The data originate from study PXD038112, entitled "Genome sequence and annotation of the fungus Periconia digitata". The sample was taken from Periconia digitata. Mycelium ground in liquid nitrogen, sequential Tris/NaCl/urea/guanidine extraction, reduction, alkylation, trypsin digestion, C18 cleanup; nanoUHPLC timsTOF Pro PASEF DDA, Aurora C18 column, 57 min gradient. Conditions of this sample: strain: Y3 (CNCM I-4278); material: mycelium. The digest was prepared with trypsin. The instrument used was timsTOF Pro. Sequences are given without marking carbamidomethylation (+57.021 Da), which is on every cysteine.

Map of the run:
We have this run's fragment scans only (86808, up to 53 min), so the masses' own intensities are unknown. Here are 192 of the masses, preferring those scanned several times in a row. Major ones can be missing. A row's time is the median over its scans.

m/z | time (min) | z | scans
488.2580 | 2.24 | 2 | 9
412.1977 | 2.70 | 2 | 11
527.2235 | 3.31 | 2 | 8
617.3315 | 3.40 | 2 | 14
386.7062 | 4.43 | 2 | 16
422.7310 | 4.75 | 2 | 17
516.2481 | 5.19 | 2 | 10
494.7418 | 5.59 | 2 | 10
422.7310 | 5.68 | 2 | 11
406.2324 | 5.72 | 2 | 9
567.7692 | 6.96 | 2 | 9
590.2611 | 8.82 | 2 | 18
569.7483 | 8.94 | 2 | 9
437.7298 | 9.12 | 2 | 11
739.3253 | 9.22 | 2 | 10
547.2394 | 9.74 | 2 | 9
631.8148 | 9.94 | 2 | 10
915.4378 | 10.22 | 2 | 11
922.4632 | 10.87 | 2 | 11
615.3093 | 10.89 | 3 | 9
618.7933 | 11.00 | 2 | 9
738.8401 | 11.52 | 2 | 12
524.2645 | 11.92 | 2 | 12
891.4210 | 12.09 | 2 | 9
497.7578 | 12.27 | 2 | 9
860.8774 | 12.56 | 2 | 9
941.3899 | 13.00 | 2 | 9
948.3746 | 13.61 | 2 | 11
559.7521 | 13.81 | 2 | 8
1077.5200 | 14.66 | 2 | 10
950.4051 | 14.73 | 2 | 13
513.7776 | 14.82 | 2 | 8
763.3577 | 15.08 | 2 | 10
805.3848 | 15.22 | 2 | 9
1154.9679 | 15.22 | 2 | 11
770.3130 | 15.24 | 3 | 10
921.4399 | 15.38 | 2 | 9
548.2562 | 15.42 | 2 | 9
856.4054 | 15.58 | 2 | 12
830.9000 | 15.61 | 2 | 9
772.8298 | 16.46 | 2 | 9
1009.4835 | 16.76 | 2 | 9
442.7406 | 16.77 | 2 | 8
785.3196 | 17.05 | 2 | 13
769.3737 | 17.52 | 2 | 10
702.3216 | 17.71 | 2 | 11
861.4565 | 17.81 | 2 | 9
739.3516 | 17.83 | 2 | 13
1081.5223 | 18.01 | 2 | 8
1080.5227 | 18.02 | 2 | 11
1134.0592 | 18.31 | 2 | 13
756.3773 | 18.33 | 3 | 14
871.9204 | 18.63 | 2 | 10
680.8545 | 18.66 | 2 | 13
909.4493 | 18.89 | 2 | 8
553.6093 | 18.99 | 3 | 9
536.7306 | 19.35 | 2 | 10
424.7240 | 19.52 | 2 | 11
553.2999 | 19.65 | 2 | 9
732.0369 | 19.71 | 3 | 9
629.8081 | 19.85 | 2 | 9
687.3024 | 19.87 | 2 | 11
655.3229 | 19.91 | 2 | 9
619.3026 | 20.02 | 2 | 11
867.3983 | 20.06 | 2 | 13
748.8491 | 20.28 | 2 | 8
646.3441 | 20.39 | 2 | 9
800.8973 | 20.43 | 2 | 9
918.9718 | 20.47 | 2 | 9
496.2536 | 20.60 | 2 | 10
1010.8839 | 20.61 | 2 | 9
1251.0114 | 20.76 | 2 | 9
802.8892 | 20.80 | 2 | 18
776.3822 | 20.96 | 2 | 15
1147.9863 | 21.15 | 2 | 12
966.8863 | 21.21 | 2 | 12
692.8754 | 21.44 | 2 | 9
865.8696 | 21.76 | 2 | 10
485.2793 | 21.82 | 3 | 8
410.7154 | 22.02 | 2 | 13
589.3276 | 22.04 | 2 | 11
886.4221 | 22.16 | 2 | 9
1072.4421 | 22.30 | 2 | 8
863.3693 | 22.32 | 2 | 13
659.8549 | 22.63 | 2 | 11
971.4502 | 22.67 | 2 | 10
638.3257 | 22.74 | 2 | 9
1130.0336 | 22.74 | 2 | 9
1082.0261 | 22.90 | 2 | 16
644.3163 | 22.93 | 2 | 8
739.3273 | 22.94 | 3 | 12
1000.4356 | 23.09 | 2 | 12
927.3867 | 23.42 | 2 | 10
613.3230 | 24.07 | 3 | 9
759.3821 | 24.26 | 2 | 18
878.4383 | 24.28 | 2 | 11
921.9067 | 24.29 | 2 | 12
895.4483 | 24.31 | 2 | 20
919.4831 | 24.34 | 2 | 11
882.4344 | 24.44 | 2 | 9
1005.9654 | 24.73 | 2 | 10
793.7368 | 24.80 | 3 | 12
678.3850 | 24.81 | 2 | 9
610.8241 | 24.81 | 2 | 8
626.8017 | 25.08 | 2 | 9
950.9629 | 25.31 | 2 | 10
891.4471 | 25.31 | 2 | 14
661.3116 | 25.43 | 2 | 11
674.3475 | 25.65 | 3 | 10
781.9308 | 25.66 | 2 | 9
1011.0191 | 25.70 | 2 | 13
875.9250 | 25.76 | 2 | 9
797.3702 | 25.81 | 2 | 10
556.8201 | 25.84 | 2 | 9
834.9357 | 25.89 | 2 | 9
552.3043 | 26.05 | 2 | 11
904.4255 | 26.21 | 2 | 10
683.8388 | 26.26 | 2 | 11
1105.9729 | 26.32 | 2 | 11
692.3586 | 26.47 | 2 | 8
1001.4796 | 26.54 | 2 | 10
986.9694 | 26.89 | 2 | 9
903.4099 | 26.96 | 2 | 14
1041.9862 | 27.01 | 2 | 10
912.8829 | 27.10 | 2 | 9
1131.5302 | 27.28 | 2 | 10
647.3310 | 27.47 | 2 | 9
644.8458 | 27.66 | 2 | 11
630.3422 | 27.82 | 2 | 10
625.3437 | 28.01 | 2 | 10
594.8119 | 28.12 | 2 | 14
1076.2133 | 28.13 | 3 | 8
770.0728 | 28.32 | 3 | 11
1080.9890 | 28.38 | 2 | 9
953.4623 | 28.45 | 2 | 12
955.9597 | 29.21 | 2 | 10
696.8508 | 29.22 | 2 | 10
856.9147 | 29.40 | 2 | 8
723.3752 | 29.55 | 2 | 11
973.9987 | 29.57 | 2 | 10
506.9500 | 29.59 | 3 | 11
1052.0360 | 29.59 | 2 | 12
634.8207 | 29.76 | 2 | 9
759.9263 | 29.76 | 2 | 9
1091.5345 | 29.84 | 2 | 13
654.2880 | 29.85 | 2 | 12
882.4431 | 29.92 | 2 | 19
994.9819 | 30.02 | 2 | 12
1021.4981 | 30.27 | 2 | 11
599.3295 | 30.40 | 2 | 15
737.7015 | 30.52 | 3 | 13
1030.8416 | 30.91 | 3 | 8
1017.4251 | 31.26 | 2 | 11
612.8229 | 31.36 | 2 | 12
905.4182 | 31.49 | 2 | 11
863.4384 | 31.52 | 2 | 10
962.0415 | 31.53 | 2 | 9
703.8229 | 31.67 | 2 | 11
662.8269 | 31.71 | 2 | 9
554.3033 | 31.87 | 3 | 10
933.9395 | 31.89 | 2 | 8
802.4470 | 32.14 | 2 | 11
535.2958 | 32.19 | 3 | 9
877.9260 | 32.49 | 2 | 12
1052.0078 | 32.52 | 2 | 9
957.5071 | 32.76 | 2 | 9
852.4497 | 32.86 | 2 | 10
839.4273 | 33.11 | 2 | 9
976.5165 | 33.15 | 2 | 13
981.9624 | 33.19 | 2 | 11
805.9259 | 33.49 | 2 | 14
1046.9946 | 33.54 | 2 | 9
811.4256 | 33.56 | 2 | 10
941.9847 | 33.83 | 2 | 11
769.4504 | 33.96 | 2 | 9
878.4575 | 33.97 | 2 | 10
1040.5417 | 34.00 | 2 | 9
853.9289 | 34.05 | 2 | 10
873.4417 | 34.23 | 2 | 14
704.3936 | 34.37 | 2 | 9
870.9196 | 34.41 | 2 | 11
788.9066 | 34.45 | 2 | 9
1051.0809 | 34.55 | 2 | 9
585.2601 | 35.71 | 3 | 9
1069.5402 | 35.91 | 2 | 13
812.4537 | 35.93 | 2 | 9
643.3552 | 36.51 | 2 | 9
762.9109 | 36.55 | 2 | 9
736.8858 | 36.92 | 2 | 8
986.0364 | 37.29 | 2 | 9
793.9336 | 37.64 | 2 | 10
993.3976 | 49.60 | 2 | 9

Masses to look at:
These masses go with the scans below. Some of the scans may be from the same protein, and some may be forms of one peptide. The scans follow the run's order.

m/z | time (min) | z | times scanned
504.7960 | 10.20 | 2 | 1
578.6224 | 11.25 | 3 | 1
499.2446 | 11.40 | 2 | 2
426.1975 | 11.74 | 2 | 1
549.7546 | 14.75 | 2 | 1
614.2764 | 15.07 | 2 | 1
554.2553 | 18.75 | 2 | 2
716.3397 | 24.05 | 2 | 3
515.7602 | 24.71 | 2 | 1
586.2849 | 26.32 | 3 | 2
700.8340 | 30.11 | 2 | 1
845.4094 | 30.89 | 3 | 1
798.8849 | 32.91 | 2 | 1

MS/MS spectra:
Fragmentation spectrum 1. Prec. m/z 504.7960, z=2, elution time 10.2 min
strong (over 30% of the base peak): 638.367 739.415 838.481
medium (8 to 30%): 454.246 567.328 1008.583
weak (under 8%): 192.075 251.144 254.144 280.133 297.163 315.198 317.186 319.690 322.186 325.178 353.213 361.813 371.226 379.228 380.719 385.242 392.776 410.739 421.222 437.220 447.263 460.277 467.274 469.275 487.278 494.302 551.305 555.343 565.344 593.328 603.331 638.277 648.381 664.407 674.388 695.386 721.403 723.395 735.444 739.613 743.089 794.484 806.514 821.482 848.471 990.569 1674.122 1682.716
Peak identities:
- 317.186: y3
- 319.690: y6^2
- 322.186: internal-AIH
- 353.213: b4-18
- 371.226: b4
- 385.242: internal-VTAI
- 410.739: y8-18^2
- 437.220: y4-17
- 454.246: y4
- 460.277: y9-18^2
- 469.275: y9^2
- 555.343: b6
- 567.328: y5
- 638.367: y6
- 674.388: b7-18
- 721.403: y7-18
- 739.415: y7
- 838.481: y8
- 1008.583: prec
Suggested sequence: AVVTAIHAAR [firm, 99%]
From: RNA polymerase Rpb4/RPC9 core domain-containing protein (PDIGIT_LOCUS5152, A0A9W4XHS4)

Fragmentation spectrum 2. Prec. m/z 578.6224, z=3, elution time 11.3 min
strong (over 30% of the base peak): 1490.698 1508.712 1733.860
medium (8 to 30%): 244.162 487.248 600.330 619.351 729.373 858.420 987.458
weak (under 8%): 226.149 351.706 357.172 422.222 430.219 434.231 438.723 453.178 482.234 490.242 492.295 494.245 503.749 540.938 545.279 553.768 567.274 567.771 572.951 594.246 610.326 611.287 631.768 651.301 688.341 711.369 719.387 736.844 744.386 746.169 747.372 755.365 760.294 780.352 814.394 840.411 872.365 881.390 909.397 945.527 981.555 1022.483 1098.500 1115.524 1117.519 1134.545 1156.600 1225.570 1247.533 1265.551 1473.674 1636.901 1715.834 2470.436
Peak identities:
- 244.162: y2
- 357.172: internal-LGAD
- 430.219: b8-17^2
- 487.248: y5
- 494.245: b9-18^2
- 567.771: b10^2
- 572.951: prec-17^3
- 600.330: y6
- 619.351: b6
- 651.301: internal-PPAQQE
- 688.341: b13^2
- 711.369: y7-18
- 729.373: y7
- 736.844: b14-18^2
- 840.411: y8-18
- 858.420: y8
- 987.458: y9
- 1115.524: y10
- 1117.519: b10-17
- 1134.545: b10
- 1225.570: y11-18
- 1473.674: b14-17
- 1490.698: b14
- 1508.712: y14
- 1733.860: prec
Suggested sequence: PKPPAQQEEELGADPK [firm, 99%]
From: RNA polymerase Rpb4/RPC9 core domain-containing protein (PDIGIT_LOCUS5152, A0A9W4XHS4)

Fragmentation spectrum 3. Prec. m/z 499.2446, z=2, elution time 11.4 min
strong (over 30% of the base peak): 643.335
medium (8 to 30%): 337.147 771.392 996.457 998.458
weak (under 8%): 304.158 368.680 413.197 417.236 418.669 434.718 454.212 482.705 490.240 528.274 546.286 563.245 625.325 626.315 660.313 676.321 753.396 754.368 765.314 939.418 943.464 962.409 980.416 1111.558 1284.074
Peak identities:
- 304.158: y2
- 337.147: b3-18
- 490.240: prec-18^2
- 528.274: y4-18
- 546.286: y4
- 563.245: b5-18
- 625.325: y5-18
- 626.315: y5-17
- 643.335: y5
- 676.321: b6-18
- 753.396: y6-18
- 754.368: y6-17
- 771.392: y6
Suggested sequence: EPQPELER [firm, 99%]
From: RNA-binding domain-containing protein (PDIGIT_LOCUS10942, A0A9W4UMN5)

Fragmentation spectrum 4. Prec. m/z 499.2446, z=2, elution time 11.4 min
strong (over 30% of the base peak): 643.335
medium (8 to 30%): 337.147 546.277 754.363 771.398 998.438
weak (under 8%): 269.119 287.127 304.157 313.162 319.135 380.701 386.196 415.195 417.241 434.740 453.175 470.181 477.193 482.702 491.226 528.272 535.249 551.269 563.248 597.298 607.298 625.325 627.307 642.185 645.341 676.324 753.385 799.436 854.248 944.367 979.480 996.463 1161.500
Same precursor as scan 3 and at about the same time. The peaks in common include scan 3's y2, y4, y5 and y6.
Peak identities:
- 287.127: y2-17
- 304.157: y2
- 313.162: y5-18^2
- 337.147: b3-18
- 386.196: y6^2
- 417.241: y3
- 528.272: y4-18
- 546.277: y4
- 563.248: b5-18
- 625.325: y5-18
- 643.335: y5
- 676.324: b6-18
- 753.385: y6-18
- 754.363: y6-17
- 771.398: y6
Suggested sequence: EPQPELER [firm, 99%]
From: RNA-binding domain-containing protein (PDIGIT_LOCUS10942, A0A9W4UMN5)

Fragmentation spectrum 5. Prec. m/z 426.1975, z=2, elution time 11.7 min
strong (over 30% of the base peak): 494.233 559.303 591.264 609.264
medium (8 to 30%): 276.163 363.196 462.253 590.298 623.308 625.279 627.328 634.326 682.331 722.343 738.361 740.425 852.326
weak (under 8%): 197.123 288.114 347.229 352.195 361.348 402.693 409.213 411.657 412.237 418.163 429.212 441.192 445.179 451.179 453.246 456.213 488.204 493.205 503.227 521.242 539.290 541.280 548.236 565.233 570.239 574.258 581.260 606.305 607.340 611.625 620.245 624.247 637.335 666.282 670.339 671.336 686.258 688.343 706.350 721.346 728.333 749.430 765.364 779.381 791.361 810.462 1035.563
Peak identities:
- 276.163: y2
- 363.196: y3
- 494.233: y4
- 609.264: y5
- 722.343: y6
Suggested sequence: ELDMSTR [good, 90%]
From: RNA-binding domain-containing protein (PDIGIT_LOCUS10942, A0A9W4UMN5)

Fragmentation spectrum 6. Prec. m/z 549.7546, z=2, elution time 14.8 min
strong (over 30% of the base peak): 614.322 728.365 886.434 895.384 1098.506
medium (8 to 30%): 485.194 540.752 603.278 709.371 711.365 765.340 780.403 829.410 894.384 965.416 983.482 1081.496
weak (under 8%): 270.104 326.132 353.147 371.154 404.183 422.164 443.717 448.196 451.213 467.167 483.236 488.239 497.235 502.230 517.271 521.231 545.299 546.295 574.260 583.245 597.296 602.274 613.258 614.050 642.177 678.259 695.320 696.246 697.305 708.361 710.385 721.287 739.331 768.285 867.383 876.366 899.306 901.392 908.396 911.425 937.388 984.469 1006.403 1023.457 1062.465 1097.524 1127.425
Peak identities:
- 270.104: b3
- 353.147: b4-18
- 371.154: b4
- 404.183: y4
- 443.717: y9^2
- 483.236: y10-18^2
- 485.194: b5
- 517.271: y5
- 540.752: prec-18^2
- 597.296: y6-17
- 614.322: y6
- 695.320: b7
- 728.365: y7
- 829.410: y8
- 886.434: y9
- 983.482: y10
- 1098.506: prec
Suggested sequence: DPGTNPLGGDR [firm, 99%]
From: RNA polymerase Rpb4/RPC9 core domain-containing protein (PDIGIT_LOCUS5152, A0A9W4XHS4)

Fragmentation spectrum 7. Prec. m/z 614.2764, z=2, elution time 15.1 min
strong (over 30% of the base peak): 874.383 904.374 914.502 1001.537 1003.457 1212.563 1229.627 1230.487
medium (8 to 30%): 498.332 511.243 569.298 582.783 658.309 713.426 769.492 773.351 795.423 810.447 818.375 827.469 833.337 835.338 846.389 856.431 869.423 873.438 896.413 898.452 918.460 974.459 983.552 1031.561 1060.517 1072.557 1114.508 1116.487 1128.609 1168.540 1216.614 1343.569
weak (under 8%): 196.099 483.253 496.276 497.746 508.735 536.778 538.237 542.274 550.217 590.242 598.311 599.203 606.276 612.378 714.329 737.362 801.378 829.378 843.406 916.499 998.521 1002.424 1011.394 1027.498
Peak identities: no assignments
Suggested sequence: unknown

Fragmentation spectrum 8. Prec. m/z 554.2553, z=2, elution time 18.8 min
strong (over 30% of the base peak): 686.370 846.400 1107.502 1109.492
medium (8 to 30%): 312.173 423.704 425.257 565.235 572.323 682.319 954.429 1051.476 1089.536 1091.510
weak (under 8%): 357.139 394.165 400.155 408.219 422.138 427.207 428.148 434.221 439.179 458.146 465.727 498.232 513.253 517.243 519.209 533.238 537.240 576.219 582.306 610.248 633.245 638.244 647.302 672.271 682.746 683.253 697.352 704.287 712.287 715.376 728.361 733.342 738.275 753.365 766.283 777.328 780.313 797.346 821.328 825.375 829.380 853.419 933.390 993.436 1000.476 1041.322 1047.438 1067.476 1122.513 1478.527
Peak identities:
- 312.173: y2
- 422.138: b4
- 423.704: y6^2
- 425.257: y3
- 517.243: y8-17^2
- 572.323: y4
- 683.253: b6
- 686.370: y5
- 829.380: y6-17
- 846.400: y6
- 933.390: b8
- 1107.502: prec
Suggested sequence: GGFCNFIHR [firm, 99%]
From: RNA-binding domain-containing protein (PDIGIT_LOCUS10942, A0A9W4UMN5)

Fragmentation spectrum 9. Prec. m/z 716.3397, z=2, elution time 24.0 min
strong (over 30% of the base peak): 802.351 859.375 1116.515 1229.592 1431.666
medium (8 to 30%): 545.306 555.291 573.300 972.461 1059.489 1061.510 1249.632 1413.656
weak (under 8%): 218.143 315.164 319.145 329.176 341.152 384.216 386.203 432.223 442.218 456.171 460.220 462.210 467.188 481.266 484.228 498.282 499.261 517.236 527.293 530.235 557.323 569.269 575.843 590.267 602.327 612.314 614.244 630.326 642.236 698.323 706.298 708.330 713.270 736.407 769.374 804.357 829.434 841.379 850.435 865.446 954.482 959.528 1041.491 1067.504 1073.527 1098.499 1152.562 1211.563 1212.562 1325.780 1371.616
Peak identities:
- 315.164: internal-GSLG
- 329.176: y3-18
- 432.223: a5
- 456.171: internal-PDGAD
- 460.220: b5
- 462.210: y4
- 545.306: a6
- 555.291: b6-18
- 573.300: b6
- 590.267: y6
- 602.327: a7
- 612.314: b7-18
- 630.326: b7
- 802.351: y8
- 859.375: y9
- 972.461: y10
- 1041.491: y11-18
- 1059.489: y11
- 1098.499: y12-18
- 1116.515: y12
- 1211.563: y13-18
- 1212.562: y13-17
- 1229.592: y13
- 1431.666: prec
Suggested sequence: AMLGSLGPDGADEAK [firm, 99%]
From: RNA polymerase Rpb4/RPC9 core domain-containing protein (PDIGIT_LOCUS5152, A0A9W4XHS4)

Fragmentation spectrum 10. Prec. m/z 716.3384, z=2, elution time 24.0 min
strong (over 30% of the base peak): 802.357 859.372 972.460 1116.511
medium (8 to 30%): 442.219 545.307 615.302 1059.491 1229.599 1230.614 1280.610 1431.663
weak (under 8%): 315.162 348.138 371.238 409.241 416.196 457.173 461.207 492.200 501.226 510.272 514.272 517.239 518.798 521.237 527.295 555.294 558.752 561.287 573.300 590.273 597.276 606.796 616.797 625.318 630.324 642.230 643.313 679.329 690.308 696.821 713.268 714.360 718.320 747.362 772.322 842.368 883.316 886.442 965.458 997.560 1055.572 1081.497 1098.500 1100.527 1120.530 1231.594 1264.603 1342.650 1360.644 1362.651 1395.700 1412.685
Same precursor as scan 9 and at about the same time. Recurring here: scan 9's b7, y6, y8, y9, y10, y11, y12 and y13.
Peak identities:
- 315.162: internal-GSLG
- 442.219: b5-18
- 521.237: y11-18^2
- 545.307: a6
- 555.294: b6-18
- 558.752: y12^2
- 573.300: b6
- 590.273: y6
- 606.796: y13-17^2
- 615.302: y13^2
- 630.324: b7
- 802.357: y8
- 859.372: y9
- 972.460: y10
- 1059.491: y11
- 1098.500: y12-18
- 1116.511: y12
- 1229.599: y13
- 1342.650: y14-18
- 1360.644: y14
- 1431.663: prec
Suggested sequence: AMLGSLGPDGADEAK [firm, 99%]
From: RNA polymerase Rpb4/RPC9 core domain-containing protein (PDIGIT_LOCUS5152, A0A9W4XHS4)

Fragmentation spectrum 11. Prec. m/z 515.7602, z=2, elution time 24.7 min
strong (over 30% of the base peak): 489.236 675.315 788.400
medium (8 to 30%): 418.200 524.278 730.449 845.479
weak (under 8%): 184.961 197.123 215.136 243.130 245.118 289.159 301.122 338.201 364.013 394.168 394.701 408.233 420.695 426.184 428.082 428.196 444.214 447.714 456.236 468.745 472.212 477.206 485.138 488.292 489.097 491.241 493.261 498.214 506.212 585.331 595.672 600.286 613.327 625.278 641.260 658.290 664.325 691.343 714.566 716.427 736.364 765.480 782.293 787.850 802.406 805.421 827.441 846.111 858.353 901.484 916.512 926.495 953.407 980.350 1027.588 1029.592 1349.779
Peak identities:
- 215.136: a2
- 243.130: b2
- 245.118: y5^2
- 289.159: y3
- 338.201: b3-18
- 394.701: y7^2
- 418.200: y4
- 472.212: y5-17
- 489.236: y5
- 524.278: b4-18
- 585.331: a5
- 613.327: b5
- 658.290: y6-17
- 675.315: y6
- 788.400: y7
- 901.484: y8
Suggested sequence: EILWAEGGR [firm, 99%]
From: Uncharacterized protein (PDIGIT_LOCUS10076, A0A9W4UJ94)

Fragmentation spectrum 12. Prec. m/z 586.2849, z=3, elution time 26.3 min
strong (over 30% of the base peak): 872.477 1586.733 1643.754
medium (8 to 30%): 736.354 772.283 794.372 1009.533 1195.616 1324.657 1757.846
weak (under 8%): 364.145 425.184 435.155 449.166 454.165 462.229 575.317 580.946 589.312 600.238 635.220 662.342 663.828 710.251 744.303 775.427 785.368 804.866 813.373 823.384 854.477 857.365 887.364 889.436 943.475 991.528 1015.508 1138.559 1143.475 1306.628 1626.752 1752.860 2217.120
Peak identities:
- 449.166: internal-GDFE
- 462.229: y4
- 575.317: y5
- 662.342: y6
- 736.354: y13^2
- 775.427: y7
- 785.368: y14-17^2
- 813.373: y15-18^2
- 854.477: y8-18
- 872.477: y8
- 991.528: y9-18
- 1009.533: y9
- 1306.628: y12-18
- 1324.657: y12
- 1586.733: y14
- 1643.754: y15
Suggested sequence: LGDFEGEHPLSISEAR [firm, 99%]
From: RNA polymerase Rpb4/RPC9 core domain-containing protein (PDIGIT_LOCUS5152, A0A9W4XHS4)

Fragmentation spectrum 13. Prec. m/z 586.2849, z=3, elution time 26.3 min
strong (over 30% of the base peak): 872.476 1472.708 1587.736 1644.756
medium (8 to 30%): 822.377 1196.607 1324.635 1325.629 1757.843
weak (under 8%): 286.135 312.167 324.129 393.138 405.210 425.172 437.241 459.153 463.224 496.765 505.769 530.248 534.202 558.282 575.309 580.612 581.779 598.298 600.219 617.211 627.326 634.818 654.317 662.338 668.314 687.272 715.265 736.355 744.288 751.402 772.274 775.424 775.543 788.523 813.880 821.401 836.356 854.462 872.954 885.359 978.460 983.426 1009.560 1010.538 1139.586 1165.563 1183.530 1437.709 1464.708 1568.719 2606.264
Same precursor as scan 12 and at about the same time. Shared peaks include scan 12's y5, y6, y7, y8, y12 and y13^2.
Peak identities:
- 286.135: b3
- 324.129: internal-GEH
- 558.282: y5-17
- 575.309: y5
- 580.612: prec-17^3
- 598.298: y11^2
- 627.326: internal-PLSISE
- 654.317: y12-17^2
- 662.338: y6
- 736.355: y13^2
- 775.424: y7
- 822.377: y15^2
- 854.462: y8-18
- 872.476: y8
- 885.359: b8
- 1324.635: y12
- 1325.629: y12 13C
- 1568.719: y14-18
Suggested sequence: LGDFEGEHPLSISEAR [firm, 99%]
From: RNA polymerase Rpb4/RPC9 core domain-containing protein (PDIGIT_LOCUS5152, A0A9W4XHS4)

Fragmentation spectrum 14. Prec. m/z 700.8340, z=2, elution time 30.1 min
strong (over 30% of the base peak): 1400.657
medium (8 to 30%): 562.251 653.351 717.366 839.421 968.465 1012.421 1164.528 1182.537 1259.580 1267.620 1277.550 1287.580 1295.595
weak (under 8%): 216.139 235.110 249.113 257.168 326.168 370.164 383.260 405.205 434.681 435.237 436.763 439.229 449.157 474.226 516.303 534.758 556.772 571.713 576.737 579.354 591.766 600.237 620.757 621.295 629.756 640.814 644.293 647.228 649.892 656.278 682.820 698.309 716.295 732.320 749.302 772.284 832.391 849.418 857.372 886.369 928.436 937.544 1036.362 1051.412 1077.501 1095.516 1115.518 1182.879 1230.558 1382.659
Relative to scan 12, this peptide measures about 356.18 Da lighter. Shifted by that mass: that scan's y8 to 516.303 (y5 here), y9 to 653.351 (y6 here), y12 to 968.465 (y9 here), y14 to 1230.558 (y11 here), y15 to 1287.580 (y12 here).
Peak identities:
- 516.303: y5
- 562.251: b5
- 591.766: b11^2
- 644.293: y12^2
- 653.351: y6
- 839.421: y8
- 968.465: y9
- 1077.501: b10-18
- 1095.516: b10
- 1115.518: y10
- 1164.528: b11-18
- 1182.537: b11
- 1230.558: y11
- 1287.580: y12
- 1400.657: prec
Suggested sequence: LGDFEGEHPLSIS [firm, 99%]
From: RNA polymerase Rpb4/RPC9 core domain-containing protein (PDIGIT_LOCUS5152, A0A9W4XHS4)

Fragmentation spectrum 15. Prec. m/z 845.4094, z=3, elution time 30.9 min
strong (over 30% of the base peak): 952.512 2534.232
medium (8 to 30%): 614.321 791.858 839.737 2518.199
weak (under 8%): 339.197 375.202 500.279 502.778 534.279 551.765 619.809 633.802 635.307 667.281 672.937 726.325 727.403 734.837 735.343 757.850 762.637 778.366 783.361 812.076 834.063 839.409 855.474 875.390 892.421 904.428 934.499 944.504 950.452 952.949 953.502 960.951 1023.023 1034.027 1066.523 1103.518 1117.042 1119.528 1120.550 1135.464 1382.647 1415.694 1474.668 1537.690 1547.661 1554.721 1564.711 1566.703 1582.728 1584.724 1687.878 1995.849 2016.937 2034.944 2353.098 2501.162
Peak identities:
- 375.202: internal-GGIF
- 500.279: y4
- 551.765: b11-17^2
- 614.321: y5
- 633.802: b12^2
- 726.325: b14-17^2
- 727.403: y6
- 734.837: b14^2
- 791.858: b15^2
- 839.409: prec-18^3
- 839.737: prec-17^3
- 855.474: y7
- 875.390: b8-17
- 892.421: b8
- 904.428: b17^2
- 934.499: y8-18
- 952.512: y8
- 960.951: b18^2
- 1023.023: y19-18^2
- 1119.528: b11
- 1415.694: y12
- 1554.721: a15
- 1564.711: b15-18
- 1582.728: b15
- 2016.937: b19-18
- 2034.944: b19
- 2534.232: prec
Suggested sequence: QNDNLHAVGGIFDSNPQINPVER [good, 90%]
From: RNA polymerase Rpb4/RPC9 core domain-containing protein (PDIGIT_LOCUS5152, A0A9W4XHS4)

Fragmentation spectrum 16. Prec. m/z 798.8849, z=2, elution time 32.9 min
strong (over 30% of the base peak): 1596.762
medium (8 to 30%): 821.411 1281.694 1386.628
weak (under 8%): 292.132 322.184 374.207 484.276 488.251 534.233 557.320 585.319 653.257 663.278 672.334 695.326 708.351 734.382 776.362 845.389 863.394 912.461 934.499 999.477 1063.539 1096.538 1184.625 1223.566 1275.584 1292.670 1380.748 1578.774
Peak identities:
- 322.184: y2
- 374.207: b3
- 534.233: b4
- 663.278: b5
- 734.382: y6
- 776.362: b6
- 821.411: y7
- 845.389: b7-18
- 863.394: b7
- 934.499: y8
- 1063.539: y9
- 1223.566: y10
- 1275.584: b11
- 1386.628: y11
- 1596.762: prec
Suggested sequence: PIYCELSPVTDFR [firm, 99%]
From: RNA-binding domain-containing protein (PDIGIT_LOCUS10942, A0A9W4UMN5)

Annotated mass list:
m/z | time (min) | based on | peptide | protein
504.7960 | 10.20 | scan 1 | AVVTAIHAAR | RNA polymerase Rpb4/RPC9 core domain-containing protein (A0A9W4XHS4)
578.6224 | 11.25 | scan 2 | PKPPAQQEEELGADPK | RNA polymerase Rpb4/RPC9 core domain-containing protein (A0A9W4XHS4)
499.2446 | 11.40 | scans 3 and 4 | EPQPELER | RNA-binding domain-containing protein (A0A9W4UMN5)
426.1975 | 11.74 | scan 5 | ELDMSTR | RNA-binding domain-containing protein (A0A9W4UMN5)
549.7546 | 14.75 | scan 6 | DPGTNPLGGDR | RNA polymerase Rpb4/RPC9 core domain-containing protein (A0A9W4XHS4)
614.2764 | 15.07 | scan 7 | unassigned | -
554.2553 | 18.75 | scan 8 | GGFCNFIHR | RNA-binding domain-containing protein (A0A9W4UMN5)
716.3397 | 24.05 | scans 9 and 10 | AMLGSLGPDGADEAK | RNA polymerase Rpb4/RPC9 core domain-containing protein (A0A9W4XHS4)
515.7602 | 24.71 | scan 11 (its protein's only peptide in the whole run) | EILWAEGGR | Uncharacterized protein (A0A9W4UJ94) (rests on one peptide)
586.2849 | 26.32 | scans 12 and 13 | LGDFEGEHPLSISEAR | RNA polymerase Rpb4/RPC9 core domain-containing protein (A0A9W4XHS4)
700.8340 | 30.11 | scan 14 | LGDFEGEHPLSIS | RNA polymerase Rpb4/RPC9 core domain-containing protein (A0A9W4XHS4)
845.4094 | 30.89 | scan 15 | QNDNLHAVGGIFDSNPQINPVER | RNA polymerase Rpb4/RPC9 core domain-containing protein (A0A9W4XHS4)
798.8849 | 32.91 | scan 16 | PIYCELSPVTDFR | RNA-binding domain-containing protein (A0A9W4UMN5)

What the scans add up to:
- Scans 1, 2, 6, 9, 10, 12, 13, 14 and 15: 7 peptides of RNA polymerase Rpb4/RPC9 core domain-containing protein (PDIGIT_LOCUS5152, A0A9W4XHS4). These scans cover residues 28-69, 73-83 and 106-143 of its 173 residues.
- Scans 3, 4, 5, 8 and 16: 4 peptides of RNA-binding domain-containing protein (PDIGIT_LOCUS10942, A0A9W4UMN5). These scans cover residues 132-144, 159-167 and 169-183 of its 207 residues.